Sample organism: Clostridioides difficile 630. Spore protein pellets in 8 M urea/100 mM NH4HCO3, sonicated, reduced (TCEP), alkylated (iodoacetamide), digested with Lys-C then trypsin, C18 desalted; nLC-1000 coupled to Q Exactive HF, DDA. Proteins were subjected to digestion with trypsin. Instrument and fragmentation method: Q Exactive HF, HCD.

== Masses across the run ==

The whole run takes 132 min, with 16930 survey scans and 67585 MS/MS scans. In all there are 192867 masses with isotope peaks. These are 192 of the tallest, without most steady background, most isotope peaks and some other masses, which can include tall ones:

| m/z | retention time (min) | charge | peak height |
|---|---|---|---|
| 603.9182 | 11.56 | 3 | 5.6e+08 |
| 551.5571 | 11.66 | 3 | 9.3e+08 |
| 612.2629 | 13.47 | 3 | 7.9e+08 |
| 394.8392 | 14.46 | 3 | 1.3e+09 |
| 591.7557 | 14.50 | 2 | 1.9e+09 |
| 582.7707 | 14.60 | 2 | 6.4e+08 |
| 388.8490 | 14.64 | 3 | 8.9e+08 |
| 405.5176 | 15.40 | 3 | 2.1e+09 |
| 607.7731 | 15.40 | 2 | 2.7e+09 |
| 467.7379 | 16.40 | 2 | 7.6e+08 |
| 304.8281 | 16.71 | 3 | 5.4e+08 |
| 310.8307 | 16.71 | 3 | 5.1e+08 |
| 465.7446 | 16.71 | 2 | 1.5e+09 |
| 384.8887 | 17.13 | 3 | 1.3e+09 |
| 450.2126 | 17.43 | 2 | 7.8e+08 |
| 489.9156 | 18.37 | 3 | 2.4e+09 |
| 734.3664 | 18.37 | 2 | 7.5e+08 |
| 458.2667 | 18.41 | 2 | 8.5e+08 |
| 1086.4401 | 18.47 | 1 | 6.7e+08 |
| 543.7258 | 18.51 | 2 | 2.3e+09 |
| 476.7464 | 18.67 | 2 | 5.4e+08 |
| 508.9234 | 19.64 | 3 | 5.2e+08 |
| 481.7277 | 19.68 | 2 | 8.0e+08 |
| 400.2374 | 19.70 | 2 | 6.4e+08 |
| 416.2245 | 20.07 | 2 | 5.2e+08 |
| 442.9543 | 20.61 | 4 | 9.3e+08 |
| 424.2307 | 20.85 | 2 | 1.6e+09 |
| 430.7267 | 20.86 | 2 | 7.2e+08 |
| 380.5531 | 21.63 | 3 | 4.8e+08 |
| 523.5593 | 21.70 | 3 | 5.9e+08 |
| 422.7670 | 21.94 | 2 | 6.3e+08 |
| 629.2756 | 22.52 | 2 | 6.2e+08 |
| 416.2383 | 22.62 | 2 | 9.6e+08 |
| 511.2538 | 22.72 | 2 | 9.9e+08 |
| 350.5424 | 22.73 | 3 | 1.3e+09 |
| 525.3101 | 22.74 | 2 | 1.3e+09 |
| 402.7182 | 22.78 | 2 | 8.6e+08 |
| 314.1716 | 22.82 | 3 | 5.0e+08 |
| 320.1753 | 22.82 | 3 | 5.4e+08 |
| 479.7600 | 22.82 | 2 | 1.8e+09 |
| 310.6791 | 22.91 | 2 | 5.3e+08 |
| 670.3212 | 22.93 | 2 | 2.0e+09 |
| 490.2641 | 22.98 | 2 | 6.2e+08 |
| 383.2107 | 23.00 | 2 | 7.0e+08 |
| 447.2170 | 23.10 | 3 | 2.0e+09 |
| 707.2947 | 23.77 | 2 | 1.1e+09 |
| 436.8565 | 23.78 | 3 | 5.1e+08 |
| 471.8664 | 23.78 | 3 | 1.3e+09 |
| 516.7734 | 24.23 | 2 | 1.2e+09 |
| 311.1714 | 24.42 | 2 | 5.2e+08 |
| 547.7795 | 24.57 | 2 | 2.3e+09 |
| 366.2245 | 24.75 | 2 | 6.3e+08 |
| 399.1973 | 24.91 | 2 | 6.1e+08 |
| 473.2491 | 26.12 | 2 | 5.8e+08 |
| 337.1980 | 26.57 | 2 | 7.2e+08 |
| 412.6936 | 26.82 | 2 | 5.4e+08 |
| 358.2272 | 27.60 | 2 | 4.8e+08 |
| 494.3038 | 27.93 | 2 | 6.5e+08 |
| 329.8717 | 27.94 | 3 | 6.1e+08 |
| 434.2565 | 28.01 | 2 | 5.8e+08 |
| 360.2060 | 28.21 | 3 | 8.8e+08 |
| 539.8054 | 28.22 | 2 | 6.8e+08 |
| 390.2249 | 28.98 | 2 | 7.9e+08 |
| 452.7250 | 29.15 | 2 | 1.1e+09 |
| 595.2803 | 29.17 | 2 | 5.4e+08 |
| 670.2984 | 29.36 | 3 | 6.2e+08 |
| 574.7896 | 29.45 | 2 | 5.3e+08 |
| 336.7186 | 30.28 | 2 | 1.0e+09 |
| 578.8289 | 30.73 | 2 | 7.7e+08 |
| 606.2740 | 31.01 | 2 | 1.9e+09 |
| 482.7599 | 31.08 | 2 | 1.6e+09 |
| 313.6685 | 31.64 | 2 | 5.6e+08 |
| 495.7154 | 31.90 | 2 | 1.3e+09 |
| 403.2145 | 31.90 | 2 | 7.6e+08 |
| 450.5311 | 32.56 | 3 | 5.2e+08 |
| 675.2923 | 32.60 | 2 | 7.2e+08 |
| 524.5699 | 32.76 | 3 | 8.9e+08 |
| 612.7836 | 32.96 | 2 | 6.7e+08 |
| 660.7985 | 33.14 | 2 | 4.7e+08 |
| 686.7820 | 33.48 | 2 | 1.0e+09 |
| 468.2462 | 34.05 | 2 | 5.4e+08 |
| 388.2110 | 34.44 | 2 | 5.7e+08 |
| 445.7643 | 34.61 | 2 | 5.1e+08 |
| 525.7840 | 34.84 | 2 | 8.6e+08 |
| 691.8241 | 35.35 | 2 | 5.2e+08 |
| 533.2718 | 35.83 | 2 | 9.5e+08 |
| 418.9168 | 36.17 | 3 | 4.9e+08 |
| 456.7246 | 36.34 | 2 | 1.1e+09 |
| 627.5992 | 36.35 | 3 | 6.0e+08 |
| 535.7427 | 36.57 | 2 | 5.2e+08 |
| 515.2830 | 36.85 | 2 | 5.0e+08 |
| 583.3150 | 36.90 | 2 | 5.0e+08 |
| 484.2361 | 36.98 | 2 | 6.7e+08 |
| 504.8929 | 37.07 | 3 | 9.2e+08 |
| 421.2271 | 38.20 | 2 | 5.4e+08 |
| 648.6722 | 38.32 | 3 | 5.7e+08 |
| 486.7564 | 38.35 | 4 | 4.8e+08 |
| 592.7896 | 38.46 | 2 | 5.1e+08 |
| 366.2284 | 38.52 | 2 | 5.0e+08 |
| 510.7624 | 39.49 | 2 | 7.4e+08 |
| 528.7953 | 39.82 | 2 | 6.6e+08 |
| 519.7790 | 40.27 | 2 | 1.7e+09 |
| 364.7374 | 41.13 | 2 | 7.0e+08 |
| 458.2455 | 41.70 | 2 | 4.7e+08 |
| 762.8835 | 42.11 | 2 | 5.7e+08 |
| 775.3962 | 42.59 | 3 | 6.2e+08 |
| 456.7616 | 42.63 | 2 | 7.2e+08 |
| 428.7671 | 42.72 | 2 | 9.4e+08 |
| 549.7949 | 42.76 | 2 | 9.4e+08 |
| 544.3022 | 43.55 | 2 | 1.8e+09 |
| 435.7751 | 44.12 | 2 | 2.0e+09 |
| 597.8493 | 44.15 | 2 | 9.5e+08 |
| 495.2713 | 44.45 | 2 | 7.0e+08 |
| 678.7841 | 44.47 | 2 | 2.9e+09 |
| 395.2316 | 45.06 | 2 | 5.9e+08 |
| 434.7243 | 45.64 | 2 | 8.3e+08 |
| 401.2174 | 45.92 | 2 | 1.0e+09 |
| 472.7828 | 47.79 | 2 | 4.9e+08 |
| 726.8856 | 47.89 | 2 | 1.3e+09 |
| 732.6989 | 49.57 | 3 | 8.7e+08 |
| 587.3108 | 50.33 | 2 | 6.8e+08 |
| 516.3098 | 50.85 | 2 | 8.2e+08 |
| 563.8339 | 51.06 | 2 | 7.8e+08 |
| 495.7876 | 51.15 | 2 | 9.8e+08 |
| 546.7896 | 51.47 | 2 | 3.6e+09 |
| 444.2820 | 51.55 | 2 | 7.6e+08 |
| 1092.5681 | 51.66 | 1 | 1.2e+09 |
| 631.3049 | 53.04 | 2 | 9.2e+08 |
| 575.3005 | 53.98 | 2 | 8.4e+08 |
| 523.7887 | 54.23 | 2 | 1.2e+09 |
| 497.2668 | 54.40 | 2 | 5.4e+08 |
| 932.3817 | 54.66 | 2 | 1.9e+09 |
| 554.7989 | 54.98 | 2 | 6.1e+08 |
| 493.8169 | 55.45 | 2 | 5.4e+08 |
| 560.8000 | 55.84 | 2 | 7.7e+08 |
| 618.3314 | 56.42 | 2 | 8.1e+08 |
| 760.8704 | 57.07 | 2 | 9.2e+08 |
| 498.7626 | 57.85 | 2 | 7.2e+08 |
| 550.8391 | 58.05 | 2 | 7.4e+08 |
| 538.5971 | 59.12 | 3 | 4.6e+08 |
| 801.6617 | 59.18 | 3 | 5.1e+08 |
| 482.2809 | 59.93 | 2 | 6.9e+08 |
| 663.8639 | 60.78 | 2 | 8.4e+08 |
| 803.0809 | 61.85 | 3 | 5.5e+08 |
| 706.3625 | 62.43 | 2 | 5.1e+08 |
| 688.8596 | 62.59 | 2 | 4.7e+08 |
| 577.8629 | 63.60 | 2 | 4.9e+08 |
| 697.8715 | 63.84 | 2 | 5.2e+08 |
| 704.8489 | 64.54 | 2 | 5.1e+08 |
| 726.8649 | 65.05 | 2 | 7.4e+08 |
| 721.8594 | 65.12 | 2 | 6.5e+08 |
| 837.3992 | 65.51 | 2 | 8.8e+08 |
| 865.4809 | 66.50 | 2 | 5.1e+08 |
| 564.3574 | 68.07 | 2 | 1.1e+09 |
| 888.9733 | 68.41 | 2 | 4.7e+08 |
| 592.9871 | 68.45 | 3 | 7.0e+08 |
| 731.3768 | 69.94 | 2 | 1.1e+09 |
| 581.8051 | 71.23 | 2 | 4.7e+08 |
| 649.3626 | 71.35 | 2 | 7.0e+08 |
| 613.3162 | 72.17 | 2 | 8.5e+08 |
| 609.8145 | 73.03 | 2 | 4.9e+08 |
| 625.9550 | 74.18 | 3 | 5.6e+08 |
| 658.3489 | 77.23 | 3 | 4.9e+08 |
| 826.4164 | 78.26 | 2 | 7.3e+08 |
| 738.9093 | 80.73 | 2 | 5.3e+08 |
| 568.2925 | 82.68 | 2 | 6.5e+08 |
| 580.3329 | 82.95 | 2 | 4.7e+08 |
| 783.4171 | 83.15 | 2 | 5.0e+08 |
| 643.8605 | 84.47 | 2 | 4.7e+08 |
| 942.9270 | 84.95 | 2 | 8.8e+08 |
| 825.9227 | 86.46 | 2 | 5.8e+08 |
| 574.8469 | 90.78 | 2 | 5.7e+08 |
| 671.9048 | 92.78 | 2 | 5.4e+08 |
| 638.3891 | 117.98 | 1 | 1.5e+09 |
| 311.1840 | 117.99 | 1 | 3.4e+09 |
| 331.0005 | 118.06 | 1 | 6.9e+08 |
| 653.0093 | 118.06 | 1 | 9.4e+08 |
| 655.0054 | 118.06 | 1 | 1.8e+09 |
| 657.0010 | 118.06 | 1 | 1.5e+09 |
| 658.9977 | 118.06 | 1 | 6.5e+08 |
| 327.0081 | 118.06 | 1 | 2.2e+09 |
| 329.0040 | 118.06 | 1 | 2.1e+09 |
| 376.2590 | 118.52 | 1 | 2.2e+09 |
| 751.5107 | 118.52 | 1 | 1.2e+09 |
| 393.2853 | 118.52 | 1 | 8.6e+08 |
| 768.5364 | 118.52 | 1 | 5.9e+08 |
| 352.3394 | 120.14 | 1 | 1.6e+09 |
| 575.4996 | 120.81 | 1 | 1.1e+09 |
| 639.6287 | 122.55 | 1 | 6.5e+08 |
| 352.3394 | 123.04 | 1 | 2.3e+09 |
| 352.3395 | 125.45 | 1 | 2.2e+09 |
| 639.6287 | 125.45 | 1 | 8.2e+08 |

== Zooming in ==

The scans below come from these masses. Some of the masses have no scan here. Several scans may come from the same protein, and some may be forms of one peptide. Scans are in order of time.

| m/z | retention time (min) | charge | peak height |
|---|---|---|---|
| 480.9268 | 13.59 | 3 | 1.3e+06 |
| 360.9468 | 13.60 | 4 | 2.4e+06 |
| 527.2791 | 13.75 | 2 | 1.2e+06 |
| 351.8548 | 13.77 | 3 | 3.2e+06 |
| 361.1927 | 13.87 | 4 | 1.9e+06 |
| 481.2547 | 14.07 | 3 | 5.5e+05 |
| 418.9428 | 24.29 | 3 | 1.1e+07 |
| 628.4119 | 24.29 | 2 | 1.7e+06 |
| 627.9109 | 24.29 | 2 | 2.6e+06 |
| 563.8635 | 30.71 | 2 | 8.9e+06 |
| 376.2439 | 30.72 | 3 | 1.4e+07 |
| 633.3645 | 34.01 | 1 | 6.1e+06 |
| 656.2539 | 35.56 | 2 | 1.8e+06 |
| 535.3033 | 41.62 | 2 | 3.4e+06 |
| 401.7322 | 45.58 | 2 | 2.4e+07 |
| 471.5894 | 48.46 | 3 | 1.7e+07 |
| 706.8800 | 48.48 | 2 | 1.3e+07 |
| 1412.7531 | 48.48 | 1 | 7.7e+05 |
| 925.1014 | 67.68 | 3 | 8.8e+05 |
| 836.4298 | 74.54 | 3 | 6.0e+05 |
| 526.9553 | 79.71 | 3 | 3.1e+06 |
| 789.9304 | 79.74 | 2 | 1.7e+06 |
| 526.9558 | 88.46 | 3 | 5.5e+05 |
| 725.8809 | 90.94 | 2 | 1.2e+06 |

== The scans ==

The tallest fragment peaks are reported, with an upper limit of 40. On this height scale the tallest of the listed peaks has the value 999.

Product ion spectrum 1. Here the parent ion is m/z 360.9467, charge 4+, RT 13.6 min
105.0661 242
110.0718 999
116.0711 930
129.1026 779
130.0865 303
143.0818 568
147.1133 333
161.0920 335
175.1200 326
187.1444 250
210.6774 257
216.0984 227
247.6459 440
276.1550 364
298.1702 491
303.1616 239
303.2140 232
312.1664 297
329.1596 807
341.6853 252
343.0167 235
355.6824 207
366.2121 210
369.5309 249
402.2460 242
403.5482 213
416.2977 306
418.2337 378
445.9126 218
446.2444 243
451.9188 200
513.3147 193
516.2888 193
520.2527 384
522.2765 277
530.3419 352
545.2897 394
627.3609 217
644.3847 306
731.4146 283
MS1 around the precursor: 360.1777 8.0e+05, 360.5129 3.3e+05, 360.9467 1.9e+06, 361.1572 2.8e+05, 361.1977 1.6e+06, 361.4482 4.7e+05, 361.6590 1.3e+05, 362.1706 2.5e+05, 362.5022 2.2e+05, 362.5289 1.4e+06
Explained peaks: 147.1133: y1 | 303.2140: y2 | 416.2977: y3 | 530.3419: y4 | 644.3847: y5 | 731.4146: y6 | 366.2121: y6^2 | 418.2337: y10^3 | 451.9188: y11^3 | 355.6824: b6^2 | 129.1026: y1-H2O | 130.0865: y1-NH3 | 513.3147: y4-NH3 | 627.3609: y5-NH3 | 161.0920: a2 | 522.2765: int. LRDH | 110.0718: Imm-H
Top candidate: STLRDHSNNIRK (prob. 0.99)
Source protein: Transketolase, N-terminal (Sedoheptulose-7-phosphate:D-glyceraldehyde-3-phosphate glycolaldehydetransferase) (tkt1, Q185J6)

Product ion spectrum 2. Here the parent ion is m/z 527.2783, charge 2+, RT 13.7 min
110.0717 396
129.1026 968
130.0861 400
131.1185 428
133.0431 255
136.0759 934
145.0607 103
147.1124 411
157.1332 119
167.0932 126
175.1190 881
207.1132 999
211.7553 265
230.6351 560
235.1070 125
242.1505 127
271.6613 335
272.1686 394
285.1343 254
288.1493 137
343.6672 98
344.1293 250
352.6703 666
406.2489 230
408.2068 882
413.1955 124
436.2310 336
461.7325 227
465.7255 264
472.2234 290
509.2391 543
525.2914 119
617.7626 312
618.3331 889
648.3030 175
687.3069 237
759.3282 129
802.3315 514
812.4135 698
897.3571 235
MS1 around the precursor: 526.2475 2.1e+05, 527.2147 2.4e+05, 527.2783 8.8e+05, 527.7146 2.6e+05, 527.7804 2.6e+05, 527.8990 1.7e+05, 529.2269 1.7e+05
Explained peaks: 147.1124: y1 | 406.2489: y3 | 618.3331: y5 | 812.4135: y7 | 242.1505: b2 | 436.2310: b4 | 648.3030: b6 | 129.1026: y1-H2O | 130.0861: y1-NH3 | 461.7325: y8-H2O^2 | 344.1293: int. PDM | 472.2234: int. PDMK | 110.0717: Imm-H
Top candidate: LQGHPDMKK (prob. 0.98)
Source protein: Transketolase, N-terminal (Sedoheptulose-7-phosphate:D-glyceraldehyde-3-phosphate glycolaldehydetransferase) (tkt1, Q185J6)

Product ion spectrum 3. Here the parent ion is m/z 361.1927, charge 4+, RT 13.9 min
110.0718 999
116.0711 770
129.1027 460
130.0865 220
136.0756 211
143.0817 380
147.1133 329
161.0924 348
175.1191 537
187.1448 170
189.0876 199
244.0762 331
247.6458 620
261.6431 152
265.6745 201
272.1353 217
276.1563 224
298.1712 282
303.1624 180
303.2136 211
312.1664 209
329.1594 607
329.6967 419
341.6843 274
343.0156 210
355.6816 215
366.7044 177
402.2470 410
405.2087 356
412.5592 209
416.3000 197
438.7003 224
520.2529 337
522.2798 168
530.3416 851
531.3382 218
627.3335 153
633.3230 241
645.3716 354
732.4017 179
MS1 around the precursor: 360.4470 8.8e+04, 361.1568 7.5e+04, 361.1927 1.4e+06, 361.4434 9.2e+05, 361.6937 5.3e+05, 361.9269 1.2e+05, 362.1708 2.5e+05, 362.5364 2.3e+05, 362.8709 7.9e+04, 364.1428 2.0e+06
Against scan 1, the neutral mass is about 0.98 Da heavier. The peaks in common include scan 1's b6^2, y1, y2, y3 and y4. Shifted by that mass, divided by the ion's charge: that scan's y5 to 645.3716, y6 to 732.4017, y6^2 to 366.7044.
Explained peaks: 147.1133: y1 | 303.2136: y2 | 416.3000: y3 | 530.3416: y4 | 265.6745: y4^2 | 645.3716: y5 | 732.4017: y6 | 366.7044: y6^2 | 627.3335: y10^2 | 189.0876: b2 | 355.6816: b6^2 | 129.1027: y1-H2O | 130.0865: y1-NH3 | 161.0924: a2 | 522.2798: int. LRDH | 110.0718: Imm-H
Top candidate: STLRDHSN(+0.98)NIRK (prob. 0.98)
Source protein: Transketolase, N-terminal (Sedoheptulose-7-phosphate:D-glyceraldehyde-3-phosphate glycolaldehydetransferase) (tkt1, Q185J6)

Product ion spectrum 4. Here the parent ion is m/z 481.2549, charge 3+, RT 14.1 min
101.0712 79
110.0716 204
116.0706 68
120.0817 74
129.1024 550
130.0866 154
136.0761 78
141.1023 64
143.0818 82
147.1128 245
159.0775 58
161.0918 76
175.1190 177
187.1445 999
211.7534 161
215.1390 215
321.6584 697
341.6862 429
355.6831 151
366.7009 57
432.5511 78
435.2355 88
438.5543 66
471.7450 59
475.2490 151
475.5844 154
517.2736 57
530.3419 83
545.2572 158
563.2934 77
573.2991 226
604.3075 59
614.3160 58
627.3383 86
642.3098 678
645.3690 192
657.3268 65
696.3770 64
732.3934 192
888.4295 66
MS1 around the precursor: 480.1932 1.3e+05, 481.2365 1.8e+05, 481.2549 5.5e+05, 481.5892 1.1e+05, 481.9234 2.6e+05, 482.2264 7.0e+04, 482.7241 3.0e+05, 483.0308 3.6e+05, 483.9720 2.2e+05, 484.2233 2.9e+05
Same neutral mass as scan 3, in a different charge state and at about the same time. Recurring here: that scan's b6^2, y1, y4, y5, y6, y6^2 and y10^2.
Explained peaks: 147.1128: y1 | 530.3419: y4 | 645.3690: y5 | 732.3934: y6 | 366.7009: y6^2 | 435.2355: y7^2 | 627.3383: y10^2 | 573.2991: b5 | 355.6831: b6^2 | 129.1024: y1-H2O | 130.0866: y1-NH3 | 161.0918: a2 | 475.2490: p-H2O^3 | 475.5844: p-NH3^3 | 110.0716: Imm-H
Top candidate: STLRDHSN(+0.98)NIRK (prob. 0.95)
Source protein: Transketolase, N-terminal (Sedoheptulose-7-phosphate:D-glyceraldehyde-3-phosphate glycolaldehydetransferase) (tkt1, Q185J6)

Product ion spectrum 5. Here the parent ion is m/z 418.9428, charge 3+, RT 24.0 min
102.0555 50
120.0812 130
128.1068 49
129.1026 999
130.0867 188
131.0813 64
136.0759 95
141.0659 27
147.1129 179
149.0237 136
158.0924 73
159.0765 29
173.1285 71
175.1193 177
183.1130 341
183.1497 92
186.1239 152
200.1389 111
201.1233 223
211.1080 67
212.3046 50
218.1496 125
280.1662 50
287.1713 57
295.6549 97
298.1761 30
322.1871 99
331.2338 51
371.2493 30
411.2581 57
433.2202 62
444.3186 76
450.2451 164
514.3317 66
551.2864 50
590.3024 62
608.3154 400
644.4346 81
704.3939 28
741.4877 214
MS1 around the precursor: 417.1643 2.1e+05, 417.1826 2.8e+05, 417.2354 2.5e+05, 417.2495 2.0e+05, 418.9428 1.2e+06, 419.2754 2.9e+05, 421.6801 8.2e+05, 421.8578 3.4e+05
Explained peaks: 147.1129: y1 | 218.1496: y2 | 331.2338: y3 | 444.3186: y4 | 644.4346: y6 | 741.4877: y7 | 371.2493: y7^2 | 514.3317: b5 | 129.1026: y1-H2O | 130.0867: y1-NH3 | 200.1389: y2-H2O | 201.1233: y2-NH3 | 280.1662: int. PTV-H2O | 287.1713: int. TGK | 298.1761: int. PTV | 411.2581: int. PTVI
Top candidate: KVTGKPTVIIAK (prob. 0.99)
Source protein: Transketolase, N-terminal (Sedoheptulose-7-phosphate:D-glyceraldehyde-3-phosphate glycolaldehydetransferase) (tkt1, Q185J6)

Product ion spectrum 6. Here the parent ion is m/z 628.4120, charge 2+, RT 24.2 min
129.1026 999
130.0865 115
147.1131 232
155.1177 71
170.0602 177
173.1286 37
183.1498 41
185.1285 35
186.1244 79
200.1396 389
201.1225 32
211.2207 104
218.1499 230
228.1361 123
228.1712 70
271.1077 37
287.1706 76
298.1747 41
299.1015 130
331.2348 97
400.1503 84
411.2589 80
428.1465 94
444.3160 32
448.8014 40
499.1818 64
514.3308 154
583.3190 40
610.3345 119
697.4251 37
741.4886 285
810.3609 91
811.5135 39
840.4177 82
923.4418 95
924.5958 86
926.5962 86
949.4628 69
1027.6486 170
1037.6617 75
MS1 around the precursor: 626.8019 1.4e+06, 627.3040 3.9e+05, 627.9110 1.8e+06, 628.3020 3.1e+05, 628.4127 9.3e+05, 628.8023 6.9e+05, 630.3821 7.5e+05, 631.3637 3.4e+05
Explained peaks: 147.1131: y1 | 218.1499: y2 | 331.2348: y3 | 444.3160: y4 | 741.4886: y7 | 926.5962: y9 | 1027.6486: y10 | 228.1712: b2 | 514.3308: b5 | 811.5135: b8 | 924.5958: b9 | 1037.6617: b10 | 129.1026: y1-H2O | 130.0865: y1-NH3 | 200.1396: y2-H2O | 201.1225: y2-NH3 | 287.1706: int. TGK | 298.1747: int. PTV | 411.2589: int. PTVI
Top candidate: KVTGKPTVIIAK via the M+1 peak (prob. 0.99)
Source protein: Transketolase, N-terminal (Sedoheptulose-7-phosphate:D-glyceraldehyde-3-phosphate glycolaldehydetransferase) (tkt1, Q185J6)

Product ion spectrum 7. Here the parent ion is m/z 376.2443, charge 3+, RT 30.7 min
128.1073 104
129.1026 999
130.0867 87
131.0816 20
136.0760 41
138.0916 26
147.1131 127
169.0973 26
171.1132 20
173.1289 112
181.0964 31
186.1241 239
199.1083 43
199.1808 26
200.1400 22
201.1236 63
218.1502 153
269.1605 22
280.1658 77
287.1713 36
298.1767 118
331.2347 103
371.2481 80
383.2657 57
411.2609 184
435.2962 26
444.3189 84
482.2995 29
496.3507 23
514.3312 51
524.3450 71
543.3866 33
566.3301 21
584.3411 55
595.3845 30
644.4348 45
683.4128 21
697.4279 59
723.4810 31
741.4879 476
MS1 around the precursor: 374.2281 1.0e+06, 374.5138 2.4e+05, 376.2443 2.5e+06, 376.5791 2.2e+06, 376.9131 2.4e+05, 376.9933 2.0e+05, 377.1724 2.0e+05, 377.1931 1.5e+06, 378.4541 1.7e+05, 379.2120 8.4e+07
Against scan 5, the neutral mass is about 128.10 Da lighter. Recurring here: scan 5's y1, y2, y3, y4, y6, y7 and y7^2.
Explained peaks: 147.1131: y1 | 218.1502: y2 | 331.2347: y3 | 444.3189: y4 | 543.3866: y5 | 644.4348: y6 | 741.4879: y7 | 371.2481: y7^2 | 435.2962: y8^2 | 514.3312: y10^2 | 201.1236: b2 | 584.3411: b6 | 683.4128: b7 | 129.1026: y1-H2O | 130.0867: y1-NH3 | 200.1400: y2-H2O | 723.4810: y7-H2O | 566.3301: b6-H2O | 482.2995: b10-NH3^2 | 173.1289: a2 | 171.1132: int. PT-CO | 181.0964: int. PT-H2O | 186.1241: int. GK | 199.1083: int. PT | 269.1605: int. TGK-H2O | 280.1658: int. PTV-H2O | 287.1713: int. TGK | 298.1767: int. PTV | 411.2609: int. PTVI | 524.3450: int. PTVII | 595.3845: int. PTVIIA
Top candidate: VTGKPTVIIAK (prob. 0.99)
Source protein: Transketolase, N-terminal (Sedoheptulose-7-phosphate:D-glyceraldehyde-3-phosphate glycolaldehydetransferase) (tkt1, Q185J6)

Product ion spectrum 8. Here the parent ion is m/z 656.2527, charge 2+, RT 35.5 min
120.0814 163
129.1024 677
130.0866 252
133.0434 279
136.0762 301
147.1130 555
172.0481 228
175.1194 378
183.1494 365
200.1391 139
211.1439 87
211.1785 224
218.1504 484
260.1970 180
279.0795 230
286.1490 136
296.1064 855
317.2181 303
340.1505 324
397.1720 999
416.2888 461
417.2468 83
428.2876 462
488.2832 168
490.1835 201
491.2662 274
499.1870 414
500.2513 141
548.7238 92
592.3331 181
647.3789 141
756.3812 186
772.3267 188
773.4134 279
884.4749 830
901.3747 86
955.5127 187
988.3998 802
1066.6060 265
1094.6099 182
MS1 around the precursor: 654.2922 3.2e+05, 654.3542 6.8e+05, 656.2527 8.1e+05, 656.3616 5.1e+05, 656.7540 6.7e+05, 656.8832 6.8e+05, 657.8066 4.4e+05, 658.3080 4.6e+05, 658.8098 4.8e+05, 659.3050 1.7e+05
Explained peaks: none
Top candidate: no confident match

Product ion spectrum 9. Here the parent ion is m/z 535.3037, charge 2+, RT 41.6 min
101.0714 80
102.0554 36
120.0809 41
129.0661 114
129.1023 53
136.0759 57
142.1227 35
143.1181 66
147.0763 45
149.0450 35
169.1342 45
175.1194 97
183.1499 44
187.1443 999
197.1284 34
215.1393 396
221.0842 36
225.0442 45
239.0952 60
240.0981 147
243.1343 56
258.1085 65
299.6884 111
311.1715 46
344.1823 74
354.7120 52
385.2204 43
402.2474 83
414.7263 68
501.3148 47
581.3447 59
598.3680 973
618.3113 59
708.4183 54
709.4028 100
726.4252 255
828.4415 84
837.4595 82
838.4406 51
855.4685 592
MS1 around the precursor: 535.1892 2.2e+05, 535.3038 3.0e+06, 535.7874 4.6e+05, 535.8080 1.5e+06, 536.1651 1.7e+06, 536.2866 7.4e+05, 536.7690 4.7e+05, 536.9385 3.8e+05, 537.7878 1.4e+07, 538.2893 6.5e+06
Explained peaks: 175.1194: y1 | 402.2474: y3 | 501.3148: y4 | 598.3680: y5 | 299.6884: y5^2 | 726.4252: y6 | 855.4685: y7 | 215.1393: b2 | 344.1823: b3 | 385.2204: y3-NH3 | 581.3447: y5-NH3 | 709.4028: y6-NH3 | 837.4595: y7-H2O | 838.4406: y7-NH3 | 197.1284: b2-H2O | 187.1443: a2 | 240.0981: int. EQ-H2O | 243.1343: int. LE | 258.1085: int. EQ | 311.1715: int. PVN | 101.0714: Imm-Q | 102.0554: Imm-E
Top candidate: TLEQPVNIR (prob. 0.75); or something else (prob. 0.25)

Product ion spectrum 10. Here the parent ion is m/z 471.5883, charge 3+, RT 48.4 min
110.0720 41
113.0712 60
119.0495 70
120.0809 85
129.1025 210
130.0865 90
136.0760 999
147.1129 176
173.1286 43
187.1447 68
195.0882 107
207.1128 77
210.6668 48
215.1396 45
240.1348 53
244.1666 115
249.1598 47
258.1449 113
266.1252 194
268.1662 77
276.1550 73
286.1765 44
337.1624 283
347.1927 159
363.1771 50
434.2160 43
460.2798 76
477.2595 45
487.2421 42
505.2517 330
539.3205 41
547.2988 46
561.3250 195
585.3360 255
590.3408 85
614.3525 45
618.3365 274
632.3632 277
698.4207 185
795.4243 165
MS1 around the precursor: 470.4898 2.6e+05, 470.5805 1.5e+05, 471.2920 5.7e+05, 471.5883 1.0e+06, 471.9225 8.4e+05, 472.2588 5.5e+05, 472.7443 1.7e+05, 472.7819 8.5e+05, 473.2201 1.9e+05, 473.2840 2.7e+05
Explained peaks: 147.1129: y1 | 276.1550: y2 | 347.1927: y3 | 460.2798: y4 | 561.3250: y5 | 632.3632: y6 | 795.4243: y7 | 195.0882: b2 | 266.1252: b3 | 337.1624: b4 | 434.2160: b5 | 505.2517: b6 | 618.3365: b7 | 129.1025: y1-H2O | 130.0865: y1-NH3 | 258.1449: y2-H2O | 614.3525: y6-H2O | 487.2421: b6-H2O | 477.2595: a6 | 590.3408: a7 | 187.1447: int. TL-CO | 215.1396: int. TL | 240.1348: int. AAP | 268.1662: int. ATL-H2O | 286.1765: int. ATL | 110.0720: Imm-H | 136.0760: Imm-Y
Top candidate: GHAAPALYATLAEK (prob. 0.99)
Source protein: Transketolase, N-terminal (Sedoheptulose-7-phosphate:D-glyceraldehyde-3-phosphate glycolaldehydetransferase) (tkt1, Q185J6)

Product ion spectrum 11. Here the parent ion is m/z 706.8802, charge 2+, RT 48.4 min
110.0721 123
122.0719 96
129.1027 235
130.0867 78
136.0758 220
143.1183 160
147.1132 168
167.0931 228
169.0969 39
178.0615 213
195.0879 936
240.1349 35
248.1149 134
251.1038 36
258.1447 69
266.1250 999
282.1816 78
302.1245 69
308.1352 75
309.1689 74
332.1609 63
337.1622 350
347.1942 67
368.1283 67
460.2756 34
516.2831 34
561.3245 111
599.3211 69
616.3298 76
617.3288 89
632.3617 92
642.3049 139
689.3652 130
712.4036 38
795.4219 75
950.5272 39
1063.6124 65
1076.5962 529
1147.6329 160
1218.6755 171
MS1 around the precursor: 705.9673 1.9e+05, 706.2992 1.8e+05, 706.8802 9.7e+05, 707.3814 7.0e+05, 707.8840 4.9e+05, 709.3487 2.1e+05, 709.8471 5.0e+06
Same neutral mass as scan 10, in a different charge state and at about the same time. The peaks in common include scan 10's b3, b4, y1, y3, y4, y5, y6 and y7.
Explained peaks: 147.1132: y1 | 347.1942: y3 | 460.2756: y4 | 561.3245: y5 | 632.3617: y6 | 795.4219: y7 | 1076.5962: y10 | 1147.6329: y11 | 1218.6755: y12 | 195.0879: b2 | 266.1250: b3 | 337.1622: b4 | 129.1027: y1-H2O | 130.0867: y1-NH3 | 258.1447: y2-H2O | 248.1149: b3-H2O | 167.0931: a2 | 309.1689: a4 | 169.0969: int. AP | 240.1349: int. AAP | 282.1816: int. PAL | 516.2831: int. PALYA | 617.3288: int. PALYAT | 110.0721: Imm-H | 136.0758: Imm-Y
Top candidate: GHAAPALYATLAEK (prob. 0.99)
Source protein: Transketolase, N-terminal (Sedoheptulose-7-phosphate:D-glyceraldehyde-3-phosphate glycolaldehydetransferase) (tkt1, Q185J6)

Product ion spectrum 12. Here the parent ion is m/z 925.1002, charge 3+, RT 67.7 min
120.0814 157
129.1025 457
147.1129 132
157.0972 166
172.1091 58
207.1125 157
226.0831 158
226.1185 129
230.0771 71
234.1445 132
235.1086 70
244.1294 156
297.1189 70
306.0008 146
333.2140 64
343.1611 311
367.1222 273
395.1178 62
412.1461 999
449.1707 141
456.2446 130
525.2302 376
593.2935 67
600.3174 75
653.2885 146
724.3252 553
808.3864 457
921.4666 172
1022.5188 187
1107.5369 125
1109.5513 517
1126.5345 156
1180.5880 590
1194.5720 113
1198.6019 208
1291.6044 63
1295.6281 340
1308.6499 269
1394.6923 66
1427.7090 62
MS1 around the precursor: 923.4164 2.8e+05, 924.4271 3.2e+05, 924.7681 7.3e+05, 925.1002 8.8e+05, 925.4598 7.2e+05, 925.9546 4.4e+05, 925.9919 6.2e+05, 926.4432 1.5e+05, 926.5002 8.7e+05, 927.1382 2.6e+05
Explained peaks: 147.1129: y1 | 1198.6019: y11 | 1427.7090: y14 | 157.0972: b2 | 244.1294: b3 | 1180.5880: y11-H2O | 226.1185: b3-H2O | 129.1025: a2 | 120.0814: Imm-F
Top candidate: GVSFMENNAAWHGTAPNAEQAEQALK via the M+2 peak (prob. 0.55); or something else (prob. 0.45)
Source protein: Transketolase, N-terminal (Sedoheptulose-7-phosphate:D-glyceraldehyde-3-phosphate glycolaldehydetransferase) (tkt1, Q185J6), if the peptide is right

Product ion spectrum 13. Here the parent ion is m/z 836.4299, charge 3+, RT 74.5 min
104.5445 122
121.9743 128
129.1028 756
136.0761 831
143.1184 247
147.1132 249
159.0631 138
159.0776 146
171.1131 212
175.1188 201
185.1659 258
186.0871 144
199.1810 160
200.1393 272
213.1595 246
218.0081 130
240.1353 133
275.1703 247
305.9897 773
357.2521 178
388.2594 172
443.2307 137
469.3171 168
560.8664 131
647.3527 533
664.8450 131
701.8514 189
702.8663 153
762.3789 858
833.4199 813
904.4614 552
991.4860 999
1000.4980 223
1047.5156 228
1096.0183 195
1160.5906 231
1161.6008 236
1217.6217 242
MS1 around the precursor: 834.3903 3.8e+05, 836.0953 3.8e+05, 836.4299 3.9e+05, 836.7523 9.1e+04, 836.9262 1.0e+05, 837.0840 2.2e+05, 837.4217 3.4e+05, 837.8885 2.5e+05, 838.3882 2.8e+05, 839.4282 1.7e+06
Explained peaks: 147.1132: y1 | 275.1703: y3 | 388.2594: y4 | 647.3527: y7 | 762.3789: y8 | 833.4199: y9 | 904.4614: y10 | 991.4860: y11 | 1161.6008: y13 | 469.3171: b5 | 1047.5156: b11 | 1160.5906: b12 | 1217.6217: b13 | 701.8514: b15^2 | 129.1028: y1-H2O | 664.8450: y15-H2O^2 | 1096.0183: y24-NH3^2 | 443.2307: b9-H2O^2 | 143.1184: int. VA-CO | 159.0776: int. TG | 171.1131: int. VA | 186.0871: int. GQ
Top candidate: KVAGIDMSTGSLGQGLSAAN(+0.98)GMALAGK via the M+1 peak (prob. 0.90)
Source protein: Transketolase, N-terminal (Sedoheptulose-7-phosphate:D-glyceraldehyde-3-phosphate glycolaldehydetransferase) (tkt1, Q185J6)

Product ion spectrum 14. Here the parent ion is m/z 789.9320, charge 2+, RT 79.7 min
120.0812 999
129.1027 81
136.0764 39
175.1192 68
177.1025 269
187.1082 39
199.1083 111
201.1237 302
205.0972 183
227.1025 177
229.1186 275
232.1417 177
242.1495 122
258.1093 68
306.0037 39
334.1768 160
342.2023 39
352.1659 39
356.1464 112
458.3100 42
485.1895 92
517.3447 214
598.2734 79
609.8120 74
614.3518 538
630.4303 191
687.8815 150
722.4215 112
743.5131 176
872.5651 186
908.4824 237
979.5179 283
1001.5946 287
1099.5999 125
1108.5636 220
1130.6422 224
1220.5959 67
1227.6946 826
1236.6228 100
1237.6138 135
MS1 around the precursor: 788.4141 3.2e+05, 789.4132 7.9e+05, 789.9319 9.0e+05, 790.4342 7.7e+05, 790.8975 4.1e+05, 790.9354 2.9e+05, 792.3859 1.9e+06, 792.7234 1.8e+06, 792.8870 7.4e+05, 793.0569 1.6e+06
Explained peaks: 517.3447: y4 | 630.4303: y5 | 743.5131: y6 | 1001.5946: y8 | 1130.6422: y9 | 1227.6946: y10 | 614.3518: y10^2 | 687.8815: y11^2 | 205.0972: b2 | 352.1659: b3 | 129.1027: y1-H2O | 177.1025: a2 | 199.1083: int. PE-CO | 227.1025: int. PE | 356.1464: int. PEE | 485.1895: int. PEEE | 598.2734: int. PEEEL | 120.0812: Imm-F
Top candidate: GFFPEEELITLRK (prob. 0.99)
Source protein: Transketolase, N-terminal (Sedoheptulose-7-phosphate:D-glyceraldehyde-3-phosphate glycolaldehydetransferase) (tkt1, Q185J6)

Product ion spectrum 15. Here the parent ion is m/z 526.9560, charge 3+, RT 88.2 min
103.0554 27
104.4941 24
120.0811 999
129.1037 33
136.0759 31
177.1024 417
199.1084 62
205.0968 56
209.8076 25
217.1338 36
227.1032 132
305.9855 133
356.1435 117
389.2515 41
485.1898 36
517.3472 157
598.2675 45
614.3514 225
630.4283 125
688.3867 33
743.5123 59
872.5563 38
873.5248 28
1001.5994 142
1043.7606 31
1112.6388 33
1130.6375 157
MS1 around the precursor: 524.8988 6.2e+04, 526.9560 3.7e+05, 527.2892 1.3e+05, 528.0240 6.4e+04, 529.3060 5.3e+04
The same neutral mass as scan 14, at another charge, but 9 min later. Recurring here: that scan's b2, y4, y5, y6, y8, y9 and y10^2.
Explained peaks: 517.3472: y4 | 630.4283: y5 | 743.5123: y6 | 872.5563: y7 | 1001.5994: y8 | 1130.6375: y9 | 614.3514: y10^2 | 205.0968: b2 | 129.1037: y1-H2O | 1112.6388: y9-H2O | 177.1024: a2 | 199.1084: int. PE-CO | 227.1032: int. PE | 356.1435: int. PEE | 485.1898: int. PEEE | 598.2675: int. PEEEL | 120.0811: Imm-F
Top candidate: GFFPEEELITLRK (prob. 0.99)
Source protein: Transketolase, N-terminal (Sedoheptulose-7-phosphate:D-glyceraldehyde-3-phosphate glycolaldehydetransferase) (tkt1, Q185J6)

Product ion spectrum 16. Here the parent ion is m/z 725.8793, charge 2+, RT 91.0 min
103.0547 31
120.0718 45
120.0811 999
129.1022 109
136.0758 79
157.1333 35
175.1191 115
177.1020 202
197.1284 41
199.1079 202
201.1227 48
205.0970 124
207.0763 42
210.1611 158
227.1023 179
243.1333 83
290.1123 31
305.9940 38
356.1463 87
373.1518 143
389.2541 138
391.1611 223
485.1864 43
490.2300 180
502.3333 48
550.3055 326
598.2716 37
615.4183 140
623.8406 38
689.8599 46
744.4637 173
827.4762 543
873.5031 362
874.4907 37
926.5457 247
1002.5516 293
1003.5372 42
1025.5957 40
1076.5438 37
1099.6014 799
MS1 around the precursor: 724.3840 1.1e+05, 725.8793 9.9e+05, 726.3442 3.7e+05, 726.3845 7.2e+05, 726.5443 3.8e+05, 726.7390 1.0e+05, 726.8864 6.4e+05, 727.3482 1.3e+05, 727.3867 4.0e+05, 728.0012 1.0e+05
Compared with scan 15, the neutral mass is about 128.10 Da lighter. Shared peaks include that scan's b2. Shifted by that mass: scan 15's y4 to 389.2541 (y3 here), y5 to 502.3333 (y4 here), y6 to 615.4183 (y5 here), y7 to 744.4637 (y6 here), y8 to 873.5031 (y7 here).
Explained peaks: 175.1191: y1 | 389.2541: y3 | 502.3333: y4 | 615.4183: y5 | 744.4637: y6 | 873.5031: y7 | 1002.5516: y8 | 1099.6014: y9 | 550.3055: y9^2 | 623.8406: y10^2 | 205.0970: b2 | 177.1020: a2 | 199.1079: int. PE-CO | 227.1023: int. PE | 243.1333: int. EL | 356.1463: int. PEE | 485.1864: int. PEEE | 598.2716: int. PEEEL | 120.0811: Imm-F
Top candidate: GFFPEEELITLR (prob. 0.99)
Source protein: Transketolase, N-terminal (Sedoheptulose-7-phosphate:D-glyceraldehyde-3-phosphate glycolaldehydetransferase) (tkt1, Q185J6)

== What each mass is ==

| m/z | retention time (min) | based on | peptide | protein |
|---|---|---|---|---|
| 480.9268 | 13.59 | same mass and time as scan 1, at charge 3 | STLRDHSNNIRK | tkt1 |
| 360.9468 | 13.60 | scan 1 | STLRDHSNNIRK | tkt1 |
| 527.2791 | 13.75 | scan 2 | LQGHPDMKK | tkt1 |
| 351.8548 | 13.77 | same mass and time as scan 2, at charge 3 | LQGHPDMKK | tkt1 |
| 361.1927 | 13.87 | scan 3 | STLRDHSN(+0.98)NIRK | tkt1 |
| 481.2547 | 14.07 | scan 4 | STLRDHSN(+0.98)NIRK | tkt1 |
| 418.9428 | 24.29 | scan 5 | KVTGKPTVIIAK | tkt1 |
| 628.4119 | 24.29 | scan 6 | KVTGKPTVIIAK via the M+1 peak | tkt1 |
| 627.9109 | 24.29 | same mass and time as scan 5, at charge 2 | KVTGKPTVIIAK | tkt1 |
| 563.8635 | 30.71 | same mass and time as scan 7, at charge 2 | VTGKPTVIIAK | tkt1 |
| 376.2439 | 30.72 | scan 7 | VTGKPTVIIAK | tkt1 |
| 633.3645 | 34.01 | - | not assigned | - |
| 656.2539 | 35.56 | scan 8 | not assigned | - |
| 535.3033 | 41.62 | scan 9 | TLEQPVNIR (uncertain) | - |
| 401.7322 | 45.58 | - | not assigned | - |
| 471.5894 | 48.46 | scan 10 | GHAAPALYATLAEK | tkt1 |
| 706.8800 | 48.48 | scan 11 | GHAAPALYATLAEK | tkt1 |
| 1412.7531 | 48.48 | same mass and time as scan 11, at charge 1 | GHAAPALYATLAEK | tkt1 |
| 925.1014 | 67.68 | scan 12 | GVSFMENNAAWHGTAPNAEQAEQALK via the M+2 peak (uncertain) | tkt1, if the peptide is right |
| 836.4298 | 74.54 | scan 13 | KVAGIDMSTGSLGQGLSAAN(+0.98)GMALAGK via the M+1 peak | tkt1 |
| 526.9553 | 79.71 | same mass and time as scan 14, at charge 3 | GFFPEEELITLRK | tkt1 |
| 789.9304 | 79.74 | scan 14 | GFFPEEELITLRK | tkt1 |
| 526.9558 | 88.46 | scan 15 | GFFPEEELITLRK | tkt1 |
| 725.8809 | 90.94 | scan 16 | GFFPEEELITLR | tkt1 |

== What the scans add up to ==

- Scans 1, 2, 3, 4, 5, 6, 7, 10, 11, 13, 14, 15 and 16: 8 peptides of Transketolase, N-terminal (Sedoheptulose-7-phosphate:D-glyceraldehyde-3-phosphate glycolaldehydetransferase) (tkt1, Q185J6). These scans cover residues 2-13, 65-91, 96-130 and 222-233 of its 270 residues. Scan 12 may belong here too.